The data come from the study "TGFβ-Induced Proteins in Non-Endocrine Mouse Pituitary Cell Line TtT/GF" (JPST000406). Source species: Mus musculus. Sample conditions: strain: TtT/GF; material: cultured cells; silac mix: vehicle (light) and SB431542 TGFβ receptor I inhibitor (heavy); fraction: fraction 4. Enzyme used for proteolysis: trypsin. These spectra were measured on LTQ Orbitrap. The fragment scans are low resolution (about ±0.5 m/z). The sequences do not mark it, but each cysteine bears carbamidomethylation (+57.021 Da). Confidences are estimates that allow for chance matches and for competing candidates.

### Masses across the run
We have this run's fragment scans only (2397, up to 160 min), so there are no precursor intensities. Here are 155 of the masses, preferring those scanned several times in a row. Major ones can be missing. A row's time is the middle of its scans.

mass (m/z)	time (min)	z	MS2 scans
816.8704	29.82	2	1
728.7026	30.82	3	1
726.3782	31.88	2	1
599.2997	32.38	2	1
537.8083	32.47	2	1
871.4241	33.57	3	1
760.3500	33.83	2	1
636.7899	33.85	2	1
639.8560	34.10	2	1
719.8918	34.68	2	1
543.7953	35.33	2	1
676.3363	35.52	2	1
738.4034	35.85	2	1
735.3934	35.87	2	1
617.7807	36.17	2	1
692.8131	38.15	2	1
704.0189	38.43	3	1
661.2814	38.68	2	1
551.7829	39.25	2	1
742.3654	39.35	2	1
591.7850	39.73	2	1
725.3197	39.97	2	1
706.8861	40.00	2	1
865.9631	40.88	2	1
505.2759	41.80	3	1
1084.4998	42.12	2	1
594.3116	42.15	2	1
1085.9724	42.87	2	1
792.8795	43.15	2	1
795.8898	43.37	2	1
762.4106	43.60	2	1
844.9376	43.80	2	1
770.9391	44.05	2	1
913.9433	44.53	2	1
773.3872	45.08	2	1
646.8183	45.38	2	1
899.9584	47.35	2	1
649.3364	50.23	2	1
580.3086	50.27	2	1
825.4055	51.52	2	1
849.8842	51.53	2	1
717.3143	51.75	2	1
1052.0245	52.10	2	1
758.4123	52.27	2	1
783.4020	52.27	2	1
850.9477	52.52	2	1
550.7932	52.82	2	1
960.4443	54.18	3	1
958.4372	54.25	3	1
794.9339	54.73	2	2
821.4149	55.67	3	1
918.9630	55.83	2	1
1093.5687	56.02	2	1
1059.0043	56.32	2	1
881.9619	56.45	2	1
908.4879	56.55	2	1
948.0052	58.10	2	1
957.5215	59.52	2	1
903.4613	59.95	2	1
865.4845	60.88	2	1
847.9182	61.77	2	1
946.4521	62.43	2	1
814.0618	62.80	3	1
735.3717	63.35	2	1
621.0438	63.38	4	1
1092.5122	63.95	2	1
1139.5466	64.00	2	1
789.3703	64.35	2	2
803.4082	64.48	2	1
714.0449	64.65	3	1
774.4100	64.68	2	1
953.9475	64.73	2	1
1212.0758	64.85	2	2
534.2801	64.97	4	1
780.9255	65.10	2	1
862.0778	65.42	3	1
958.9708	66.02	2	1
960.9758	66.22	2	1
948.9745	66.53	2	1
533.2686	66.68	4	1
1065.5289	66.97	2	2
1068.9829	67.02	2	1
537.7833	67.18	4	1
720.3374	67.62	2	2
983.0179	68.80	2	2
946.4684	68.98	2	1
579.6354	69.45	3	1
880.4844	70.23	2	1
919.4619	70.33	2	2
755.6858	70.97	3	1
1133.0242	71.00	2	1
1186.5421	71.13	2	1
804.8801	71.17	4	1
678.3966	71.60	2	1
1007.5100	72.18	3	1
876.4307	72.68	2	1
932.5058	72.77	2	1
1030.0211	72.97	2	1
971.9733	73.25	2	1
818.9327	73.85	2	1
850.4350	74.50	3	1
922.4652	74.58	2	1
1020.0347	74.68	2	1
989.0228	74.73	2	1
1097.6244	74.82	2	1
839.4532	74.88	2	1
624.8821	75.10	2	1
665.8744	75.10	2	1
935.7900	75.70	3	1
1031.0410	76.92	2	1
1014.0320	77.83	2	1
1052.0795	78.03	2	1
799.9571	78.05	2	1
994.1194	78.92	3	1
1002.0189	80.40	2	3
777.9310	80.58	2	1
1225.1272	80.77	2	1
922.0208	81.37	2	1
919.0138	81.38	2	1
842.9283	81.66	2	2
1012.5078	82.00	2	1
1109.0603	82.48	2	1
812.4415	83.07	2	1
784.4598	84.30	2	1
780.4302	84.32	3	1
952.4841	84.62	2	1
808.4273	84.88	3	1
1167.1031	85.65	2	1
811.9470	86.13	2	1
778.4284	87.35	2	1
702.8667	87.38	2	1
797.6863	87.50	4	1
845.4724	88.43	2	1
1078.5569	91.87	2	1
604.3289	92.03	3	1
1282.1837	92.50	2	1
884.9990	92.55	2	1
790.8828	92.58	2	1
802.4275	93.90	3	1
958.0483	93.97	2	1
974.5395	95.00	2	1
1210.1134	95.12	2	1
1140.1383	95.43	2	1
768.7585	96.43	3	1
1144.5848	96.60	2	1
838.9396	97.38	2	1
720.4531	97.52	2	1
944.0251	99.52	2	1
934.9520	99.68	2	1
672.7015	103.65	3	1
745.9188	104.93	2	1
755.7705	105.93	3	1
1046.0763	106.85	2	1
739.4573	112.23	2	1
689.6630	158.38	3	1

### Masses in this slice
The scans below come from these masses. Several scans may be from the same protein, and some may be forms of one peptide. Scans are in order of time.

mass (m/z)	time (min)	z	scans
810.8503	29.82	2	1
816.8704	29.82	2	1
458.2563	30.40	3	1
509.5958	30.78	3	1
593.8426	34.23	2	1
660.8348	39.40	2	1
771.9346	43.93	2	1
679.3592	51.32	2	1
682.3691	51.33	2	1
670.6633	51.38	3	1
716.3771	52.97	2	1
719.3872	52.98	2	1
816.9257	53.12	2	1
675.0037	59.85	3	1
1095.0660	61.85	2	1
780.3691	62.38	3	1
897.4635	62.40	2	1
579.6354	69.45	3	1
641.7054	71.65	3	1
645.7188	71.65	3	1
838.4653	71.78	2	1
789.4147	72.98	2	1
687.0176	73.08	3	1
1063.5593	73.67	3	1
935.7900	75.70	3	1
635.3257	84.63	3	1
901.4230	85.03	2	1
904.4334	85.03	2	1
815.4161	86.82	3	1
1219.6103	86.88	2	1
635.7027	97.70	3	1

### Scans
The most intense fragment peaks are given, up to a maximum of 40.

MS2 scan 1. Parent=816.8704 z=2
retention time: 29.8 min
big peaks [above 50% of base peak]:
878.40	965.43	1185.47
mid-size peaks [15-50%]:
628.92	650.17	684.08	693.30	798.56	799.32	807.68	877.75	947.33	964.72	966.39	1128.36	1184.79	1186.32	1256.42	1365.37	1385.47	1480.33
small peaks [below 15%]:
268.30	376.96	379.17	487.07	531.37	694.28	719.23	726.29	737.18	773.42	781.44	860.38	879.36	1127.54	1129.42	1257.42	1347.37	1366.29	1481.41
Putative peptide: SCEAGYSPSYK[Label:13C(6)]EDK[Label:13C(6)] - almost certain, 99%
From: Cathepsin B (Ctsb, P10605)
Marked peaks:
- y6, 781.44
- y7, 878.40
- y8, 965.43
- y9, 1128.36
- y10, 1185.47
- y11, 1256.42
- y11++, 628.92
- y12, 1385.47
- y12++, 693.30
- y13++, 773.42
- b3, 376.96
- b12, 1365.37
- b13, 1480.33
- y7-H2O, 860.38
- y8-H2O, 947.33
- b5-H2O, 487.07
- b6-H2O, 650.17
- b7-H2O, 737.18
- b12-H2O, 1347.37
- precursor-H2O++, 807.68
- y7 isotope, 879.36
- y8 isotope, 966.39
- y9 isotope, 1129.42
- y10 isotope, 1186.32
- y11 isotope, 1257.42
- b12 isotope, 1366.29
- b13 isotope, 1481.41

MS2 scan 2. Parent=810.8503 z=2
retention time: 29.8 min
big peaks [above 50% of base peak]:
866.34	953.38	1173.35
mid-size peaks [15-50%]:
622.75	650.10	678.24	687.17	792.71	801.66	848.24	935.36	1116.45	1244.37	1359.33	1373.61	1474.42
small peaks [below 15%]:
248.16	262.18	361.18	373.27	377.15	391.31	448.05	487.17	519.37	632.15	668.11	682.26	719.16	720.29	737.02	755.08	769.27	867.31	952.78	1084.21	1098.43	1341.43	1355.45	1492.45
Compared with scan 1, the neutral mass is about 12.04 Da lighter. The peaks in common include that scan's b3. Shifted by that mass: scan 1's y6 to 769.27, y7 to 866.34, y8 to 953.38, y9 to 1116.45, y10 to 1173.35.
Putative peptide: SCEAGYSPSYKEDK - almost certain, 99%
From: Cathepsin B (Ctsb, P10605)
Marked peaks:
- y2, 262.18
- y3, 391.31
- y4, 519.37
- y5, 682.26
- y6, 769.27
- y7, 866.34
- y8, 953.38
- y9, 1116.45
- y10, 1173.35
- y11, 1244.37
- y11++, 622.75
- y12, 1373.61
- y12++, 687.17
- b2, 248.16
- b3, 377.15
- b4, 448.05
- b6, 668.11
- b7, 755.08
- b12, 1359.33
- b13, 1474.42
- y7-H2O, 848.24
- y8-H2O, 935.36
- y9-H2O, 1098.43
- y12-H2O, 1355.45
- y12-H2O++, 678.24
- b5-H2O, 487.17
- b6-H2O, 650.10
- b7-H2O, 737.02
- b10-H2O, 1084.21
- b12-H2O, 1341.43
- precursor-H2O++, 801.66
- y7 isotope, 867.31

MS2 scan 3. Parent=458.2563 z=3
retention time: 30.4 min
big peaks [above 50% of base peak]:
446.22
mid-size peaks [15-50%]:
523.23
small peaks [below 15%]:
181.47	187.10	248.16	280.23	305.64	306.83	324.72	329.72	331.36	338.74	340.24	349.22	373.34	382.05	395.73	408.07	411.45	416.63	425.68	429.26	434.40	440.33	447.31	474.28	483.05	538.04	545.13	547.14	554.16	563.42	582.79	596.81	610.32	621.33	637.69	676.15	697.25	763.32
Putative peptide: LK[Label:13C(6)]GELESSDQVR[Label:13C(6)] - almost certain, 99%
From: Ribosome-binding protein 1 (Rrbp1, Q99PL5)
Marked peaks:
- y2, 280.23
- y3, 408.07
- y4, 523.23
- y5, 610.32
- y5++, 305.64
- y6, 697.25
- y6++, 349.22
- y10++, 563.42
- b2, 248.16
- b6, 676.15
- b6++, 338.74
- b7, 763.32
- b7++, 382.05
- b8++, 425.68
- b11++, 596.81

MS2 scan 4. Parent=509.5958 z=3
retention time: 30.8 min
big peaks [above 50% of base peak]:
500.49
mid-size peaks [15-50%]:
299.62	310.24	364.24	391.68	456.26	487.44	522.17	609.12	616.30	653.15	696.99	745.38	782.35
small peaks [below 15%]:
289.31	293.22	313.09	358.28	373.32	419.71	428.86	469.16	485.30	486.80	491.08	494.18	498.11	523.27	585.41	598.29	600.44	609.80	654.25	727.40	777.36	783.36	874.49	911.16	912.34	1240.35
Putative peptide: FR[Label:13C(6)]PDMEEEEAK[Label:13C(6)]K[Label:13C(6)] - almost certain, 99%
From: Proteasome subunit beta type-7 (Psmb7, P70195)
Marked peaks:
- y3, 358.28
- y4, 487.44
- y5, 616.30
- y6, 745.38
- y6++, 373.32
- y7, 874.49
- y10++, 609.12
- b2, 310.24
- b4, 522.17
- b5, 653.15
- b6, 782.35
- b6++, 391.68
- b7, 911.16
- b7++, 456.26
- b9++, 585.41
- b10, 1240.35
- y4-H2O, 469.16
- y5-H2O, 598.29
- y6-H2O, 727.40
- y6-H2O++, 364.24
- y7-H2O++, 428.86
- y10-H2O++, 600.44
- b2-NH3, 293.22
- y8-H2O++ or a4, 494.18
- b4 isotope, 523.27
- b5 isotope, 654.25
- b6 isotope, 783.36
- b7 isotope, 912.34

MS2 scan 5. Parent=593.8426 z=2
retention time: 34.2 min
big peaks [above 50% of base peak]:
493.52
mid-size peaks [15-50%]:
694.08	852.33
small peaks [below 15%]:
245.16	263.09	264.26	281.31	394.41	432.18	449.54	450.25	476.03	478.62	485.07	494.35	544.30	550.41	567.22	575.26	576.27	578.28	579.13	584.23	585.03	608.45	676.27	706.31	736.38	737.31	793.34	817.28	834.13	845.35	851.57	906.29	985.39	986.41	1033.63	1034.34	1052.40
Putative peptide: SLK[Label:13C(6)]DEDVLQK[Label:13C(6)] - almost certain, 99%
From: Very-long-chain enoyl-CoA reductase (Tecr, Q9CY27)
Marked peaks:
- y3, 394.41
- y5, 608.45
- y6, 737.31
- y7, 852.33
- y8, 986.41
- y9++, 550.41
- b4, 450.25
- b5, 579.13
- b6, 694.08
- b7, 793.34
- b8, 906.29
- b9, 1034.34
- y2-H2O, 263.09
- b4-H2O, 432.18
- b6-H2O, 676.27
- y8-H2O++ or y8-NH3++, 485.07
- y4 or y8++, 493.52
- precursor-H2O++, 585.03

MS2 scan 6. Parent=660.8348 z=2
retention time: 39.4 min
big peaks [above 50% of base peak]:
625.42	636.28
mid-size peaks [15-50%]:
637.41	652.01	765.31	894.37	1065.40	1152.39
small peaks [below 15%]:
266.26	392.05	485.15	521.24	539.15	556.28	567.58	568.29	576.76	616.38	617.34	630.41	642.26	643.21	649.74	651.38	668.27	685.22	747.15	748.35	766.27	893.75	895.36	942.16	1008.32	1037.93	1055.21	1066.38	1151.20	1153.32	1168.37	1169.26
Putative peptide: APSGNEEPCLLK[Label:13C(6)] - almost certain, 99%
From: Filamin-C (Flnc, Q8VHX6)
Marked peaks:
- y2, 266.26
- y4, 539.15
- y5, 636.28
- y6, 765.31
- y7, 894.37
- y8, 1008.32
- y9, 1065.40
- y10, 1152.39
- y10++, 576.76
- y11++, 625.42
- b6, 556.28
- b7, 685.22
- b9, 942.16
- b10, 1055.21
- b11, 1168.37
- y4-H2O, 521.24
- y6-H2O, 747.15
- y11-H2O++, 616.38
- b7-NH3, 668.27
- b11-NH3, 1151.20
- precursor-H2O++, 652.01
- y5 isotope, 637.41
- y6 isotope, 766.27
- y7 isotope, 895.36
- y9 isotope, 1066.38
- y10 isotope, 1153.32
- b11 isotope, 1169.26

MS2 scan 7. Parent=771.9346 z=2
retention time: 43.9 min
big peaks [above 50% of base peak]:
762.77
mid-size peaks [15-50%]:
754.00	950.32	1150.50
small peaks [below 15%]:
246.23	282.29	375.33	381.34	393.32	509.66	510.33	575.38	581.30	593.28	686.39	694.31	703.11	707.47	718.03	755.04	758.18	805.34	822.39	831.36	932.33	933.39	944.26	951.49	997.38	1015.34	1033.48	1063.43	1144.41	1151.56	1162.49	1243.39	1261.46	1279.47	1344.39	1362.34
Putative peptide: EK[Label:13C(6)]ESLQQLAEVTR[Label:13C(6)] - almost certain, 99%
From: Glucosidase 2 subunit beta (Prkcsh, O08795)
Marked peaks:
- y2, 282.29
- y3, 381.34
- y4, 510.33
- y5, 581.30
- y6, 694.31
- y7, 822.39
- y8, 950.32
- y9, 1063.43
- y10, 1150.50
- y11, 1279.47
- y12++, 707.47
- b3, 393.32
- b5, 593.28
- b9, 1033.48
- b10, 1162.49
- y7-NH3, 805.34
- y8-H2O, 932.33
- y8-NH3, 933.39
- b5-H2O, 575.38
- b6-H2O, 703.11
- b7-H2O, 831.36
- b8-H2O, 944.26
- b9-H2O, 1015.34
- b10-H2O, 1144.41
- b11-H2O, 1243.39
- precursor-H2O++, 762.77
- y8 isotope, 951.49
- y10 isotope, 1151.56

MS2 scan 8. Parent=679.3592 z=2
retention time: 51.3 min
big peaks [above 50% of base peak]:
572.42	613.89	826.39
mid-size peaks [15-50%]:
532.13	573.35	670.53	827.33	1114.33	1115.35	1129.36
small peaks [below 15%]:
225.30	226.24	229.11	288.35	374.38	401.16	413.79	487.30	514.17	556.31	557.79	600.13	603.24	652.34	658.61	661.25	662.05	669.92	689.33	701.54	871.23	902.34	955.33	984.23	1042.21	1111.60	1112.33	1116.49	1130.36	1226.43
Putative peptide: MPSSEPELIQVK - almost certain, 99%
From: Amino acid transporter (Slc1a5, Q5U647)
Marked peaks:
- y4, 487.30
- y5, 600.13
- y7, 826.39
- y7++, 413.79
- y8, 955.33
- y9, 1042.21
- y10, 1129.36
- y11, 1226.43
- y11++, 613.89
- b5, 532.13
- b8, 871.23
- b9, 984.23
- y10-H2O++, 556.31
- b5-H2O, 514.17
- precursor-H2O++, 669.92
- y7 isotope, 827.33
- y10 isotope, 1130.36

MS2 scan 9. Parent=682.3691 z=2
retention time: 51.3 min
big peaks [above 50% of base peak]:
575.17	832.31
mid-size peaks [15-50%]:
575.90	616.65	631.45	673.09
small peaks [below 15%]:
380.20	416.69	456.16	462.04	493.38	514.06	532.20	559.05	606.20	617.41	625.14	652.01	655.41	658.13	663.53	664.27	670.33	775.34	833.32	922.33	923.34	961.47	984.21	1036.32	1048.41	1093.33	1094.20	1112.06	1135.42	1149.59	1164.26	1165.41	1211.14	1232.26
Compared with scan 8, the neutral mass is about 6.02 Da heavier. The peaks in common include that scan's b5 and b9. Moved by the same mass, divided by the ion's charge: that scan's y5 to 606.20, y7 to 832.31, y7++ to 416.69, y8 to 961.47, y9 to 1048.41.
Putative peptide: MPSSEPELIQVK[Label:13C(6)] - almost certain, 99%
From: Amino acid transporter (Slc1a5, Q5U647)
Marked peaks:
- y3, 380.20
- y5, 606.20
- y7, 832.31
- y7++, 416.69
- y8, 961.47
- y9, 1048.41
- y10, 1135.42
- y11++, 616.65
- b5, 532.20
- b9, 984.21
- b5-H2O, 514.06
- precursor-H2O++, 673.09
- y7 isotope, 833.32

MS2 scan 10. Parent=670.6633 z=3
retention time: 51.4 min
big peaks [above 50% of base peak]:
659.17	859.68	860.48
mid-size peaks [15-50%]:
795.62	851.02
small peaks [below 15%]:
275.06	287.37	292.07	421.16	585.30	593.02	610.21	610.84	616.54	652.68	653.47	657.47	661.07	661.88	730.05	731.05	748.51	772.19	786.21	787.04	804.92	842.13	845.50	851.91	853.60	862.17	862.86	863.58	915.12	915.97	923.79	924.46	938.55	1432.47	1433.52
Putative peptide: YQEEFEHFQQELDK[Label:13C(6)]K[Label:13C(6)] - almost certain, 99%
From: Protein ERGIC-53 (Lman1, Q9D0F3)
Marked peaks:
- y2, 287.37
- y9++, 593.02
- y10++, 657.47
- y11++, 731.05
- y12++, 795.62
- y13++, 859.68
- b2, 292.07
- b3, 421.16
- b11++, 748.51
- b13++, 862.86
- y13-H2O++, 851.02
- y14-H2O++, 915.12
- b2-NH3, 275.06
- b13-H2O++, 853.60

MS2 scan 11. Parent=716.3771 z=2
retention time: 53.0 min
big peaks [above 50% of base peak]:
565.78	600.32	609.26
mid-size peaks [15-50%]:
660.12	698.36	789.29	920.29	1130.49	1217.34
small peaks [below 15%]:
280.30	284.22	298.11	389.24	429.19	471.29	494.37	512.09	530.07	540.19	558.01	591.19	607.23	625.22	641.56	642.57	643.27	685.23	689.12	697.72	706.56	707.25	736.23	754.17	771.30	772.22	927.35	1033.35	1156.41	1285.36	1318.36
Putative peptide: ITSPLMEPSSIEK - almost certain, 99%
From: Proteasome subunit alpha type-5 (Psma5, Q9Z2U1)
Marked peaks:
- y6, 660.12
- y7, 789.29
- y8, 920.29
- y9, 1033.35
- y10, 1130.49
- y10++, 565.78
- y11, 1217.34
- y11++, 609.26
- b5, 512.09
- b7, 772.22
- b11, 1156.41
- b12, 1285.36
- y7-H2O, 771.30
- y11-H2O++, 600.32
- b6-H2O, 625.22
- b7-H2O, 754.17
- precursor-H2O++, 707.25

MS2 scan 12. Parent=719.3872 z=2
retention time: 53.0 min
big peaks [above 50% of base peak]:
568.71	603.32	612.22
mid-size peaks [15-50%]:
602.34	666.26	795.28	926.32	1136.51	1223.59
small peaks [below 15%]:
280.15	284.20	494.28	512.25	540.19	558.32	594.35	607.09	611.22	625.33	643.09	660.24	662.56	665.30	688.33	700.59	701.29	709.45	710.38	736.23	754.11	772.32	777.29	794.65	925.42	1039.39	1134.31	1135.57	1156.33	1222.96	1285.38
Against scan 11, this peptide measures about 6.02 Da heavier. Shared peaks include that scan's b5, b7 and b12. Shifted by that mass: that scan's y6 to 666.26, y7 to 795.28, y8 to 926.32, y9 to 1039.39, y10 to 1136.51.
Putative peptide: ITSPLMEPSSIEK[Label:13C(6)] - almost certain, 99%
From: Proteasome subunit alpha type-5 (Psma5, Q9Z2U1)
Marked peaks:
- y6, 666.26
- y7, 795.28
- y8, 926.32
- y9, 1039.39
- y10, 1136.51
- y10++, 568.71
- y11, 1223.59
- y11++, 612.22
- b5, 512.25
- b6, 643.09
- b7, 772.32
- b12, 1285.38
- y7-H2O, 777.29
- y11-H2O++, 603.32
- b5-H2O, 494.28
- b6-H2O, 625.33

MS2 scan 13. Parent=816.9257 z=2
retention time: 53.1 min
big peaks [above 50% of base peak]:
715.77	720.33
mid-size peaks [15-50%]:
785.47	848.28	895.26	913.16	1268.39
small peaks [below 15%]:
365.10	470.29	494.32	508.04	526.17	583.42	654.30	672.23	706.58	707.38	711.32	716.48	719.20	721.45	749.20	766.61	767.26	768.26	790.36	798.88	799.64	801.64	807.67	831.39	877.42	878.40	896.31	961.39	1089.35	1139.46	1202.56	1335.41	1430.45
Putative peptide: TTPMLQLQPEEPSR[Label:13C(6)] - almost certain, 99%
From: Laminin subunit alpha-5 (Lama5, Q61001)
Marked peaks:
- y3, 365.10
- y4, 494.32
- y6, 720.33
- y7, 848.28
- y8, 961.39
- y9, 1089.35
- y10, 1202.56
- y12++, 715.77
- y13++, 766.61
- b6, 672.23
- b7, 785.47
- b8, 913.16
- b10, 1139.46
- b11, 1268.39
- y7-NH3, 831.39
- b5-H2O, 526.17
- b6-H2O, 654.30
- b7-H2O, 767.26
- b8-H2O, 895.26
- precursor-H2O++, 807.67
- y6 isotope, 721.45

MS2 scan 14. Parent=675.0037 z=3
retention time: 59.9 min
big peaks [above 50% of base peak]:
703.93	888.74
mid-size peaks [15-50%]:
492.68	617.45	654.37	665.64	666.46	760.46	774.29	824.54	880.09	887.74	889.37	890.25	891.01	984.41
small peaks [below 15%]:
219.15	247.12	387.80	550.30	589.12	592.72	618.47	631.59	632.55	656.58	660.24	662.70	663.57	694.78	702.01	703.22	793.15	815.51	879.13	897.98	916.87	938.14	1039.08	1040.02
Putative peptide: FVEQLGSYDPLPNSHGEK[Label:13C(6)] - almost certain, 99%
From: Small ribosomal subunit protein bS16m (Mrps16, Q9CPX7)
Marked peaks:
- y7++, 387.80
- y9, 984.41
- y9++, 492.68
- y13++, 703.93
- y14++, 760.46
- y15++, 824.54
- y16++, 888.74
- b2, 247.12
- b5, 617.45
- y6-NH3, 660.24
- y15-H2O++, 815.51
- y16-H2O++, 880.09
- a2, 219.15
- y7 or b14++, 774.29
- b5 isotope, 618.47

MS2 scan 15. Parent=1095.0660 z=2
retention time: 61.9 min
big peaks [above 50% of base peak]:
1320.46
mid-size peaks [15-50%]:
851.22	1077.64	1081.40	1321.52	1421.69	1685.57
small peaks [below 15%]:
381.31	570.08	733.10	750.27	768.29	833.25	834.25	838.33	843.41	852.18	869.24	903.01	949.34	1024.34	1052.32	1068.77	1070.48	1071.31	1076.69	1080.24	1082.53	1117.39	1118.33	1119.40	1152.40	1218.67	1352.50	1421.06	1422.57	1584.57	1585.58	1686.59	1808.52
Putative peptide: QYLVTYTPAAGGETQEVTVR[Label:13C(6)] - almost certain, 99%
From: Collagen alpha-1(XII) chain (Col12a1, Q60847)
Marked peaks:
- y7, 838.33
- y9, 1024.34
- y10, 1081.40
- y11, 1152.40
- y13, 1320.46
- y14, 1421.69
- y15, 1584.57
- y16, 1685.57
- y16++, 843.41
- b6, 768.29
- b7, 869.24
- y16-H2O++, 834.25
- b6-H2O, 750.27
- b7-H2O, 851.22
- y10 isotope, 1082.53
- y13 isotope, 1321.52
- y14 isotope, 1422.57
- y15 isotope, 1585.58
- y16 isotope, 1686.59

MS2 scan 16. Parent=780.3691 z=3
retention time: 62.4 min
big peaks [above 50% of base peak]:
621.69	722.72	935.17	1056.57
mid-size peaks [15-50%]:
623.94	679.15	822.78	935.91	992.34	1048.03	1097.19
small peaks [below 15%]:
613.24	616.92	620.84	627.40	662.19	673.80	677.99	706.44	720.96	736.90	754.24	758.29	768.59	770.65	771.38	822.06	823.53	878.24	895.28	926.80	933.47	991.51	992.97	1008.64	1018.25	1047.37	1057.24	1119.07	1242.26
Putative peptide: ILENPQSLSDPNNYHEFCR[Label:13C(6)] - almost certain, 99%
From: Exportin-7 (Xpo7, Q9EPK7)
Marked peaks:
- y4, 616.92
- y9, 1242.26
- y9++, 621.69
- y10++, 679.15
- y11++, 722.72
- y13++, 822.78
- y15++, 935.17
- y15+++, 623.94
- y16++, 992.34
- y17++, 1056.57
- b8, 895.28
- b10, 1097.19

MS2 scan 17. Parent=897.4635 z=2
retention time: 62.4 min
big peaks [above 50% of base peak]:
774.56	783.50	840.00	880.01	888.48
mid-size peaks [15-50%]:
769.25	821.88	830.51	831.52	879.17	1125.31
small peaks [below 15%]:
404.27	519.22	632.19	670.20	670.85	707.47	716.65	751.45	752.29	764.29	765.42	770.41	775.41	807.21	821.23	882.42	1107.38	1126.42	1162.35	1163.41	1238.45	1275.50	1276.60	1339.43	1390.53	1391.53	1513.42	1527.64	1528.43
Putative peptide: DLPETLNELHLDHNK[Label:13C(6)] - almost certain, 99%
From: Biglycan (Bgn, P28653)
Marked peaks:
- y3, 404.27
- y4, 519.22
- y5, 632.19
- y6, 769.25
- y7, 882.42
- y9, 1125.31
- y10, 1238.45
- y11, 1339.43
- y11++, 670.20
- y13++, 783.50
- y14++, 840.00
- b10, 1162.35
- b11, 1275.50
- b12, 1390.53
- b13, 1527.64
- b13++, 764.29
- b14++, 821.23
- y6-H2O, 751.45
- y9-H2O, 1107.38
- y13-H2O++, 774.56
- b7-H2O, 765.42
- precursor-H2O++, 888.48
- y6 isotope, 770.41
- y9 isotope, 1126.42
- b10 isotope, 1163.41
- b11 isotope, 1276.60
- b12 isotope, 1391.53

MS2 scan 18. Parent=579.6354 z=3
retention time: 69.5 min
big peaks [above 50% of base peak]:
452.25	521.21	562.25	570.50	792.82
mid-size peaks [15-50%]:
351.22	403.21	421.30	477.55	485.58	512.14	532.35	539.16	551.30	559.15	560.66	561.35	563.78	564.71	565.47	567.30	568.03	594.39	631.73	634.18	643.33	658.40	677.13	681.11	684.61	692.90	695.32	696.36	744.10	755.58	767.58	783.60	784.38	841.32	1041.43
Putative peptide: SETHGSLEEAMLTVVK[Label:13C(6)] - almost certain, 99%
From: Annexin A8 (Anxa8, O35640)
Marked peaks:
- y3, 351.22
- y4, 452.25
- y5, 565.47
- y6, 696.36
- y7, 767.58
- b5, 512.14
- b8, 841.32
- b8++, 421.30
- b9++, 485.58
- b10, 1041.43
- b10++, 521.21
- b12++, 643.33
- b15++, 792.82

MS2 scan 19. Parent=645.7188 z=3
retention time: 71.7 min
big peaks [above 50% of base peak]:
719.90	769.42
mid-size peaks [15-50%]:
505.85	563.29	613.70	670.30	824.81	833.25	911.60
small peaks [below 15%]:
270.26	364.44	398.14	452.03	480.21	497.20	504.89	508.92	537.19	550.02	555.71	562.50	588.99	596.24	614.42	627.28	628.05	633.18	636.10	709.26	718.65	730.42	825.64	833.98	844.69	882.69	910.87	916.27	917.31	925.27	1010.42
Putative peptide: LGVQVVITDPEK[Label:13C(6)]LDQIR[Label:13C(6)] - almost certain, 99%
From: T-complex protein 1 subunit alpha (Tcp1, P11983)
Marked peaks:
- y4, 537.19
- y8, 1010.42
- y8++, 505.85
- y9++, 563.29
- y10++, 613.70
- y11++, 670.30
- y12++, 719.90
- y13++, 769.42
- y14++, 833.25
- y15++, 882.69
- y15+++, 588.99
- y16++, 911.60
- b4, 398.14
- b5, 497.20
- b6, 596.24
- b7, 709.26
- y5-NH3, 633.18
- y14-NH3++ or y14-H2O++, 824.81

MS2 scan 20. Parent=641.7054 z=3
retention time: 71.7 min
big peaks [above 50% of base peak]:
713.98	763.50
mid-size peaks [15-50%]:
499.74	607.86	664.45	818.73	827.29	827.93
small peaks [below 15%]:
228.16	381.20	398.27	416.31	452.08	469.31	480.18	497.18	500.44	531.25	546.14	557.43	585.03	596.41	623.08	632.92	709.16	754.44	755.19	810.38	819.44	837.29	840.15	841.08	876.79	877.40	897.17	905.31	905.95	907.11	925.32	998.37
Against scan 19, this peptide measures about 12.04 Da lighter. The peaks in common include that scan's b5 and b6. Moved by the same mass, divided by the ion's charge: scan 19's y8 to 998.37, y8++ to 499.74, y9++ to 557.43, y10++ to 607.86, y11++ to 664.45.
Putative peptide: LGVQVVITDPEKLDQIR - almost certain, 99%
From: T-complex protein 1 subunit alpha (Tcp1, P11983)
Marked peaks:
- y3, 416.31
- y4, 531.25
- y8, 998.37
- y8++, 499.74
- y9++, 557.43
- y10++, 607.86
- y11++, 664.45
- y12++, 713.98
- y13++, 763.50
- y14++, 827.29
- y15++, 876.79
- y16++, 905.31
- b5, 497.18
- b6, 596.41
- b8, 810.38
- b9, 925.32
- b4-NH3, 381.20
- b5-NH3, 480.18
- b15++ or y14-H2O++, 818.73

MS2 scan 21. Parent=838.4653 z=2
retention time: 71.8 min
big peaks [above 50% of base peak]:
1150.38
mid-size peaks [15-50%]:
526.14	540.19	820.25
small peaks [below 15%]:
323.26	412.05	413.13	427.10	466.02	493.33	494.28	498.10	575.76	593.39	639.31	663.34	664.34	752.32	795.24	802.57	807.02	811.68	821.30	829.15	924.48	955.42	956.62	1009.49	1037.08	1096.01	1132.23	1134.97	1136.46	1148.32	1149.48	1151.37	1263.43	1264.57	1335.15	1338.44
Putative peptide: VLAELPATELVQACR[Label:13C(6)] - almost certain, 99%
From: F-box only protein 2 (Fbxo2, Q80UW2)
Marked peaks:
- y3, 412.05
- y4, 540.19
- y5, 639.31
- y6, 752.32
- y10, 1150.38
- y10++, 575.76
- y11, 1263.43
- b5, 526.14
- b8, 795.24
- b9, 924.48
- b11, 1136.46
- b12, 1264.57
- a5, 498.10
- a10, 1009.49
- y10 isotope, 1151.37

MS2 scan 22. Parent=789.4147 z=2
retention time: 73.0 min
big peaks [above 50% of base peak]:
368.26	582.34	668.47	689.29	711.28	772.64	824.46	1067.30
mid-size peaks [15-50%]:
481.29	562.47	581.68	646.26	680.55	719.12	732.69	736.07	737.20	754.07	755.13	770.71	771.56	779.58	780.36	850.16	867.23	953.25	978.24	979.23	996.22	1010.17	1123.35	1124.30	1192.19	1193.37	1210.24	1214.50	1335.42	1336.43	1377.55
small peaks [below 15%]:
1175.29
Putative peptide: LSYFNELETINTK[Label:13C(6)] - almost certain, 99%
From: Conserved oligomeric Golgi complex subunit 3 (Cog3, Q8CI04)
Marked peaks:
- y3, 368.26
- y4, 481.29
- y5, 582.34
- y6, 711.28
- y7, 824.46
- y8, 953.25
- y9, 1067.30
- y10, 1214.50
- y11, 1377.55
- y11++, 689.29
- y12++, 732.69
- b6, 754.07
- b7, 867.23
- b8, 996.22
- b10, 1210.24
- b6-H2O, 736.07
- b7-NH3, 850.16
- b8-H2O, 978.24
- b8-NH3, 979.23

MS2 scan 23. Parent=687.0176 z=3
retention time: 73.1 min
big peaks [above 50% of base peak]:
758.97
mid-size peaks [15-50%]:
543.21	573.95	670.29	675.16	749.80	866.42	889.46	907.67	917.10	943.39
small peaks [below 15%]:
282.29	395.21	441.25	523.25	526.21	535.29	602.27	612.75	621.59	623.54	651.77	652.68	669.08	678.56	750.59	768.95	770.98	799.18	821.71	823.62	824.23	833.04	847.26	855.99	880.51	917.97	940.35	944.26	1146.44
Putative peptide: LIANMPESGPSYEFQLTR[Label:13C(6)] - almost certain, 99%
From: ERO1-like protein alpha (Ero1a, Q8R180)
Marked peaks:
- y3, 395.21
- y4, 523.25
- y5, 670.29
- y9, 1146.44
- y9++, 573.95
- y10++, 602.27
- y13++, 758.97
- y16++, 917.10
- b5, 543.21
- b14++, 768.95
- b15++, 833.04
- b16++, 889.46
- b17++, 940.35
- y13-H2O++, 749.80
- b5-NH3, 526.21
- b16-H2O++, 880.51

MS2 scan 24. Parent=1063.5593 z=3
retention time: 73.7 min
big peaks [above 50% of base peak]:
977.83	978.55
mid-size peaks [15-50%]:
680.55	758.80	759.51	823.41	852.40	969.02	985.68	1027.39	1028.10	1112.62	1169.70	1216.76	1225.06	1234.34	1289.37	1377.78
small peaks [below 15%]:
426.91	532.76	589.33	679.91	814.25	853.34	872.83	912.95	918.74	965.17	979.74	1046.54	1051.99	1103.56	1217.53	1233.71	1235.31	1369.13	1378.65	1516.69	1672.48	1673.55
Putative peptide: YASICQQNGIVPIVEPEILPDGDHDLK[Label:13C(6)]R[Label:13C(6)] - highly likely, 90%
From: Fructose-bisphosphate aldolase A (Aldoa, P05064) (or a close relative)
Marked peaks:
- y5, 680.55
- y7, 852.40
- y7++, 426.91
- y9++, 532.76
- y10++, 589.33
- y13, 1516.69
- y13++, 758.80
- y15++, 872.83
- y17++, 977.83
- y18++, 1027.39
- y20++, 1112.62
- y21++, 1169.70
- y22++, 1233.71
- y24++, 1377.78
- y24+++, 918.74
- y26+++, 985.68
- b8, 965.17
- y9-H2O, 1046.54
- y17-H2O++, 969.02
- y20-H2O++, 1103.56
- y14++ or a7, 823.41
- y22-NH3++ or y22-H2O++, 1225.06
- y24-NH3++ or y24-H2O++, 1369.13
- y7 isotope, 853.34

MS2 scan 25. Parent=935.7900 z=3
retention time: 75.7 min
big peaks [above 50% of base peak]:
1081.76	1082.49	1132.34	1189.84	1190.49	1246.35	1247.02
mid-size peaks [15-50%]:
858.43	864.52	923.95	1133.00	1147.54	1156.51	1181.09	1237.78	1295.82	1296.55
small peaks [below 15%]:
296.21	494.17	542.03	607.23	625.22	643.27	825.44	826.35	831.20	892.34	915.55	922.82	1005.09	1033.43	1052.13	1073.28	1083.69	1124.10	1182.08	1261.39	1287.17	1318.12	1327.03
Putative peptide: LTVIDTPGFGDHINNENCWQPIMK[Label:13C(6)] - highly likely, 90%
From: Septin-9 (Septin9, Q80UG5)
Marked peaks:
- y4, 494.17
- y8, 1082.49
- y16++, 1005.09
- y17++, 1033.43
- y18++, 1081.76
- y19++, 1132.34
- y20++, 1189.84
- y21++, 1246.35
- y22++, 1295.82
- y22+++, 864.52
- b6, 643.27
- b20++, 1156.51
- b22++, 1261.39
- b23++, 1327.03
- y20-H2O++, 1181.09
- y21-H2O++, 1237.78
- y22-H2O++, 1287.17
- b3-H2O, 296.21
- b6-H2O, 625.22
- b20-H2O++, 1147.54
- b23-H2O++, 1318.12
- y8 isotope, 1083.69

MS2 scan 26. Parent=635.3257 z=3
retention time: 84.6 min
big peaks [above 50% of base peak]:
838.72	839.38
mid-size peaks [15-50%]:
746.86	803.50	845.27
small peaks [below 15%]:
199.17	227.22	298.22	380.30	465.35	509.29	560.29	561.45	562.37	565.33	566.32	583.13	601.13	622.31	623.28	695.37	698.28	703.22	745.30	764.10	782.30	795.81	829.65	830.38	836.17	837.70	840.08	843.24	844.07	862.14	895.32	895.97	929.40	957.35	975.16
Putative peptide: TLVSTVGSMVFSEGEAQR[Label:13C(6)] - almost certain, 99%
From: Ribosome-binding protein 1 (Rrbp1, Q99PL5)
Marked peaks:
- y3, 380.30
- y4, 509.29
- y5, 566.32
- y6, 695.37
- y7, 782.30
- y8, 929.40
- y8++, 465.35
- y15++, 795.81
- y16++, 845.27
- b8, 745.30
- b14++, 698.28

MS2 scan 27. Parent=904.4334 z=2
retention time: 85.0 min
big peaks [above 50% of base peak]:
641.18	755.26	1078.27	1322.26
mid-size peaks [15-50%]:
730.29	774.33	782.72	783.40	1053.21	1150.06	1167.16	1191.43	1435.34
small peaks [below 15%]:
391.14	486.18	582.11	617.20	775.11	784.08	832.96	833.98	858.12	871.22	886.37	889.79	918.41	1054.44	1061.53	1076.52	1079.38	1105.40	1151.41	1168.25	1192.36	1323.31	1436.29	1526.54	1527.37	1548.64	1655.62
Putative peptide: MQLIMLCYNPDFEK[Label:13C(6)] - almost certain, 99%
From: Glutathione S-transferase Mu 1 (Gstm1, P10649)
Marked peaks:
- y5, 641.18
- y6, 755.26
- y7, 918.41
- y8, 1078.27
- y9, 1191.43
- y10, 1322.26
- y12, 1548.64
- b4, 486.18
- b5, 617.20
- b6, 730.29
- b8, 1053.21
- b12, 1526.54
- b13, 1655.62
- y8 isotope, 1079.38
- y9 isotope, 1192.36
- y10 isotope, 1323.31
- b12 isotope, 1527.37

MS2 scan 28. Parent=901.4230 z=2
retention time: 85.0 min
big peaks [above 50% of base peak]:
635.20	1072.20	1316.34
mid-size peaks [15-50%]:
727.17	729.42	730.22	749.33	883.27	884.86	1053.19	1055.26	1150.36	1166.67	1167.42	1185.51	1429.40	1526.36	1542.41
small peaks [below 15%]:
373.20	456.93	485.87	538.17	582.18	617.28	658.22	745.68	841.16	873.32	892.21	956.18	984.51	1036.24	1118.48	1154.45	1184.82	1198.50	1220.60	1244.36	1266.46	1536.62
Compared with scan 27, the neutral mass is about 6.02 Da lighter. Shared peaks include that scan's b4, b5, b8 and b12. Shifted by that mass: scan 27's y5 to 635.20, y6 to 749.33, y8 to 1072.20, y9 to 1185.51, y10 to 1316.34.
Putative peptide: MQLIMLCYNPDFEK - almost certain, 98%
From: Glutathione S-transferase Mu 1 (Gstm1, P10649)
Marked peaks:
- y4, 538.17
- y5, 635.20
- y6, 749.33
- y7++, 456.93
- y8, 1072.20
- y9, 1185.51
- y10, 1316.34
- y11, 1429.40
- y12, 1542.41
- b3, 373.20
- b4, 485.87
- b5, 617.28
- b8, 1053.19
- b9, 1167.42
- b12, 1526.36
- y8-NH3, 1055.26
- b7-NH3, 873.32
- b8-NH3, 1036.24
- b9-NH3, 1150.36
- precursor-H2O++, 892.21

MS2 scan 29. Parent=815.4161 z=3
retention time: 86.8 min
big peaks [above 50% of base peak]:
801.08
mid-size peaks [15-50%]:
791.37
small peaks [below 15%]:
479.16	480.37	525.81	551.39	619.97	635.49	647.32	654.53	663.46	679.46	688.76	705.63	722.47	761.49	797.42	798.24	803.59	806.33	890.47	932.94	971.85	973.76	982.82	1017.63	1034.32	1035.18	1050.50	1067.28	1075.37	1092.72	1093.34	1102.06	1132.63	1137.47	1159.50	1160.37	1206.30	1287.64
Putative peptide: LQLEYCNLTATSCEPLASVLR[Label:13C(6)] - almost certain, 99%
From: Ribonuclease inhibitor (Rnh1, Q91VI7)
Marked peaks:
- y4, 480.37
- y5, 551.39
- y7, 761.49
- y8, 890.47
- y9, 1050.50
- y9++, 525.81
- y10, 1137.47
- y11++, 619.97
- y19++, 1102.06
- b8, 1034.32
- b20++, 1132.63
- b8 isotope, 1035.18

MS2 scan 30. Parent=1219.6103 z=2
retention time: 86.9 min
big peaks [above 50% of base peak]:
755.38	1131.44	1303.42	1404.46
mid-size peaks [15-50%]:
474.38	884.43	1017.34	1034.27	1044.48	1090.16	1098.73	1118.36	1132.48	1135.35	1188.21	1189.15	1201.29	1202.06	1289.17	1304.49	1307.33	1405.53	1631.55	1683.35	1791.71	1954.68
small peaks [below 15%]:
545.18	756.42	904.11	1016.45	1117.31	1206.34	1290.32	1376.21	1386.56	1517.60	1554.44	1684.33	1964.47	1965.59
Compared with scan 29, this peptide measures about 6.02 Da lighter. The peaks in common include that scan's b8. Moved by the same mass: scan 29's y4 to 474.38, y5 to 545.18, y7 to 755.38, y8 to 884.43, y9 to 1044.48.
Putative peptide: LQLEYCNLTATSCEPLASVLR - almost certain, 99%
From: Ribonuclease inhibitor (Rnh1, Q91VI7)
Marked peaks:
- y4, 474.38
- y5, 545.18
- y7, 755.38
- y8, 884.43
- y9, 1044.48
- y10, 1131.44
- y12, 1303.42
- y13, 1404.46
- y14, 1517.60
- y15, 1631.55
- y16, 1791.71
- y17, 1954.68
- y19++, 1098.73
- b8, 1034.27
- b9, 1135.35
- b10, 1206.34
- b11, 1307.33
- b13, 1554.44
- b14, 1683.35
- b17, 1964.47
- y13-H2O, 1386.56
- b7-NH3, 904.11
- b8-H2O, 1016.45
- b8-NH3, 1017.34
- b9-H2O, 1117.31
- b9-NH3, 1118.36
- b10-H2O, 1188.21
- y7 isotope, 756.42
- y10 isotope, 1132.48
- y12 isotope, 1304.49
- y13 isotope, 1405.53
- b14 isotope, 1684.33
- b17 isotope, 1965.59

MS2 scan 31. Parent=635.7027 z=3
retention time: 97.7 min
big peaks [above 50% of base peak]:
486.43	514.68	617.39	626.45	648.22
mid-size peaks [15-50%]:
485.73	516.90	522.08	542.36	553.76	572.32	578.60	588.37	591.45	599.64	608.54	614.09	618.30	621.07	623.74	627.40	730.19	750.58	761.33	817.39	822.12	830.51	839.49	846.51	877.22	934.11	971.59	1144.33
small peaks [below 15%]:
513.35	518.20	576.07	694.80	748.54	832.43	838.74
Putative peptide: VMQEEIFGPILPIVSVK[Label:13C(6)] - highly likely, 85%
From: Aldehyde dehydrogenase family 3 member A2 (Aldh3a2, P47740)
Marked peaks:
- y6, 648.22
- y7, 761.33
- y9, 971.59
- y9++, 486.43
- y10++, 514.68
- y11++, 588.37
- b6, 730.19
- b7, 877.22
- b8, 934.11
- b10, 1144.33

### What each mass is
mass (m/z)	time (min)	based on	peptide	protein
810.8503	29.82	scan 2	SCEAGYSPSYKEDK	Ctsb
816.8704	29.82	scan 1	SCEAGYSPSYK[Label:13C(6)]EDK[Label:13C(6)]	Ctsb
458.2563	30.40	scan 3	LK[Label:13C(6)]GELESSDQVR[Label:13C(6)]	Rrbp1
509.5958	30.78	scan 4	FR[Label:13C(6)]PDMEEEEAK[Label:13C(6)]K[Label:13C(6)]	Psmb7
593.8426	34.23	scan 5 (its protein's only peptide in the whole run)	SLK[Label:13C(6)]DEDVLQK[Label:13C(6)]	Tecr (rests on one peptide)
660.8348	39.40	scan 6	APSGNEEPCLLK[Label:13C(6)]	Flnc
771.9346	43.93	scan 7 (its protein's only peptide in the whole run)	EK[Label:13C(6)]ESLQQLAEVTR[Label:13C(6)]	Prkcsh (rests on one peptide)
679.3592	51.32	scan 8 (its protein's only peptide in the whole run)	MPSSEPELIQVK	Slc1a5 (rests on one peptide)
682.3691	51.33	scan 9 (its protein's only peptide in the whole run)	MPSSEPELIQVK[Label:13C(6)]	Slc1a5 (rests on one peptide)
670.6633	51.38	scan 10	YQEEFEHFQQELDK[Label:13C(6)]K[Label:13C(6)]	Lman1
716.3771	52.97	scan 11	ITSPLMEPSSIEK	Psma5
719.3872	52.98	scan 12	ITSPLMEPSSIEK[Label:13C(6)]	Psma5
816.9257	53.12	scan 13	TTPMLQLQPEEPSR[Label:13C(6)]	Lama5
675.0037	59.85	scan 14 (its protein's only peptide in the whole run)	FVEQLGSYDPLPNSHGEK[Label:13C(6)]	Mrps16 (rests on one peptide)
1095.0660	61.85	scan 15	QYLVTYTPAAGGETQEVTVR[Label:13C(6)]	Col12a1
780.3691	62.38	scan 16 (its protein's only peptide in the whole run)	ILENPQSLSDPNNYHEFCR[Label:13C(6)]	Xpo7 (rests on one peptide)
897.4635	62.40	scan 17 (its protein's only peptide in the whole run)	DLPETLNELHLDHNK[Label:13C(6)]	Bgn (rests on one peptide)
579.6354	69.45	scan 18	SETHGSLEEAMLTVVK[Label:13C(6)]	Anxa8
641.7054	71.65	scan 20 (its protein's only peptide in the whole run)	LGVQVVITDPEKLDQIR	Tcp1 (rests on one peptide)
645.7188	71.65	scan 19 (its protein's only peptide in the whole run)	LGVQVVITDPEK[Label:13C(6)]LDQIR[Label:13C(6)]	Tcp1 (rests on one peptide)
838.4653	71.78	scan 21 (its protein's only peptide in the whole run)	VLAELPATELVQACR[Label:13C(6)]	Fbxo2 (rests on one peptide)
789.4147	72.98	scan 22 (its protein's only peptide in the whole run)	LSYFNELETINTK[Label:13C(6)]	Cog3 (rests on one peptide)
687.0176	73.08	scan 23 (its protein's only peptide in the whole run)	LIANMPESGPSYEFQLTR[Label:13C(6)]	Ero1a (rests on one peptide)
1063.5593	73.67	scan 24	YASICQQNGIVPIVEPEILPDGDHDLK[Label:13C(6)]R[Label:13C(6)]	Aldoa (or a close relative)
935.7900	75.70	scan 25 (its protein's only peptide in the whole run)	LTVIDTPGFGDHINNENCWQPIMK[Label:13C(6)]	Septin9 (rests on one peptide)
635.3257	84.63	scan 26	TLVSTVGSMVFSEGEAQR[Label:13C(6)]	Rrbp1
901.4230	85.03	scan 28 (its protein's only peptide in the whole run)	MQLIMLCYNPDFEK	Gstm1 (rests on one peptide)
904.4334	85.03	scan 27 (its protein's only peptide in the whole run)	MQLIMLCYNPDFEK[Label:13C(6)]	Gstm1 (rests on one peptide)
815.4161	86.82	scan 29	LQLEYCNLTATSCEPLASVLR[Label:13C(6)]	Rnh1
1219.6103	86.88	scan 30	LQLEYCNLTATSCEPLASVLR	Rnh1
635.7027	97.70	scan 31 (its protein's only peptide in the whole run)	VMQEEIFGPILPIVSVK[Label:13C(6)]	Aldh3a2 (rests on one peptide)

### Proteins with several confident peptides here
- Scans 3 and 26: 2 peptides of Ribosome-binding protein 1 (Rrbp1, Q99PL5). These scans cover residues 855-872 and 1383-1394 of its 1605 residues.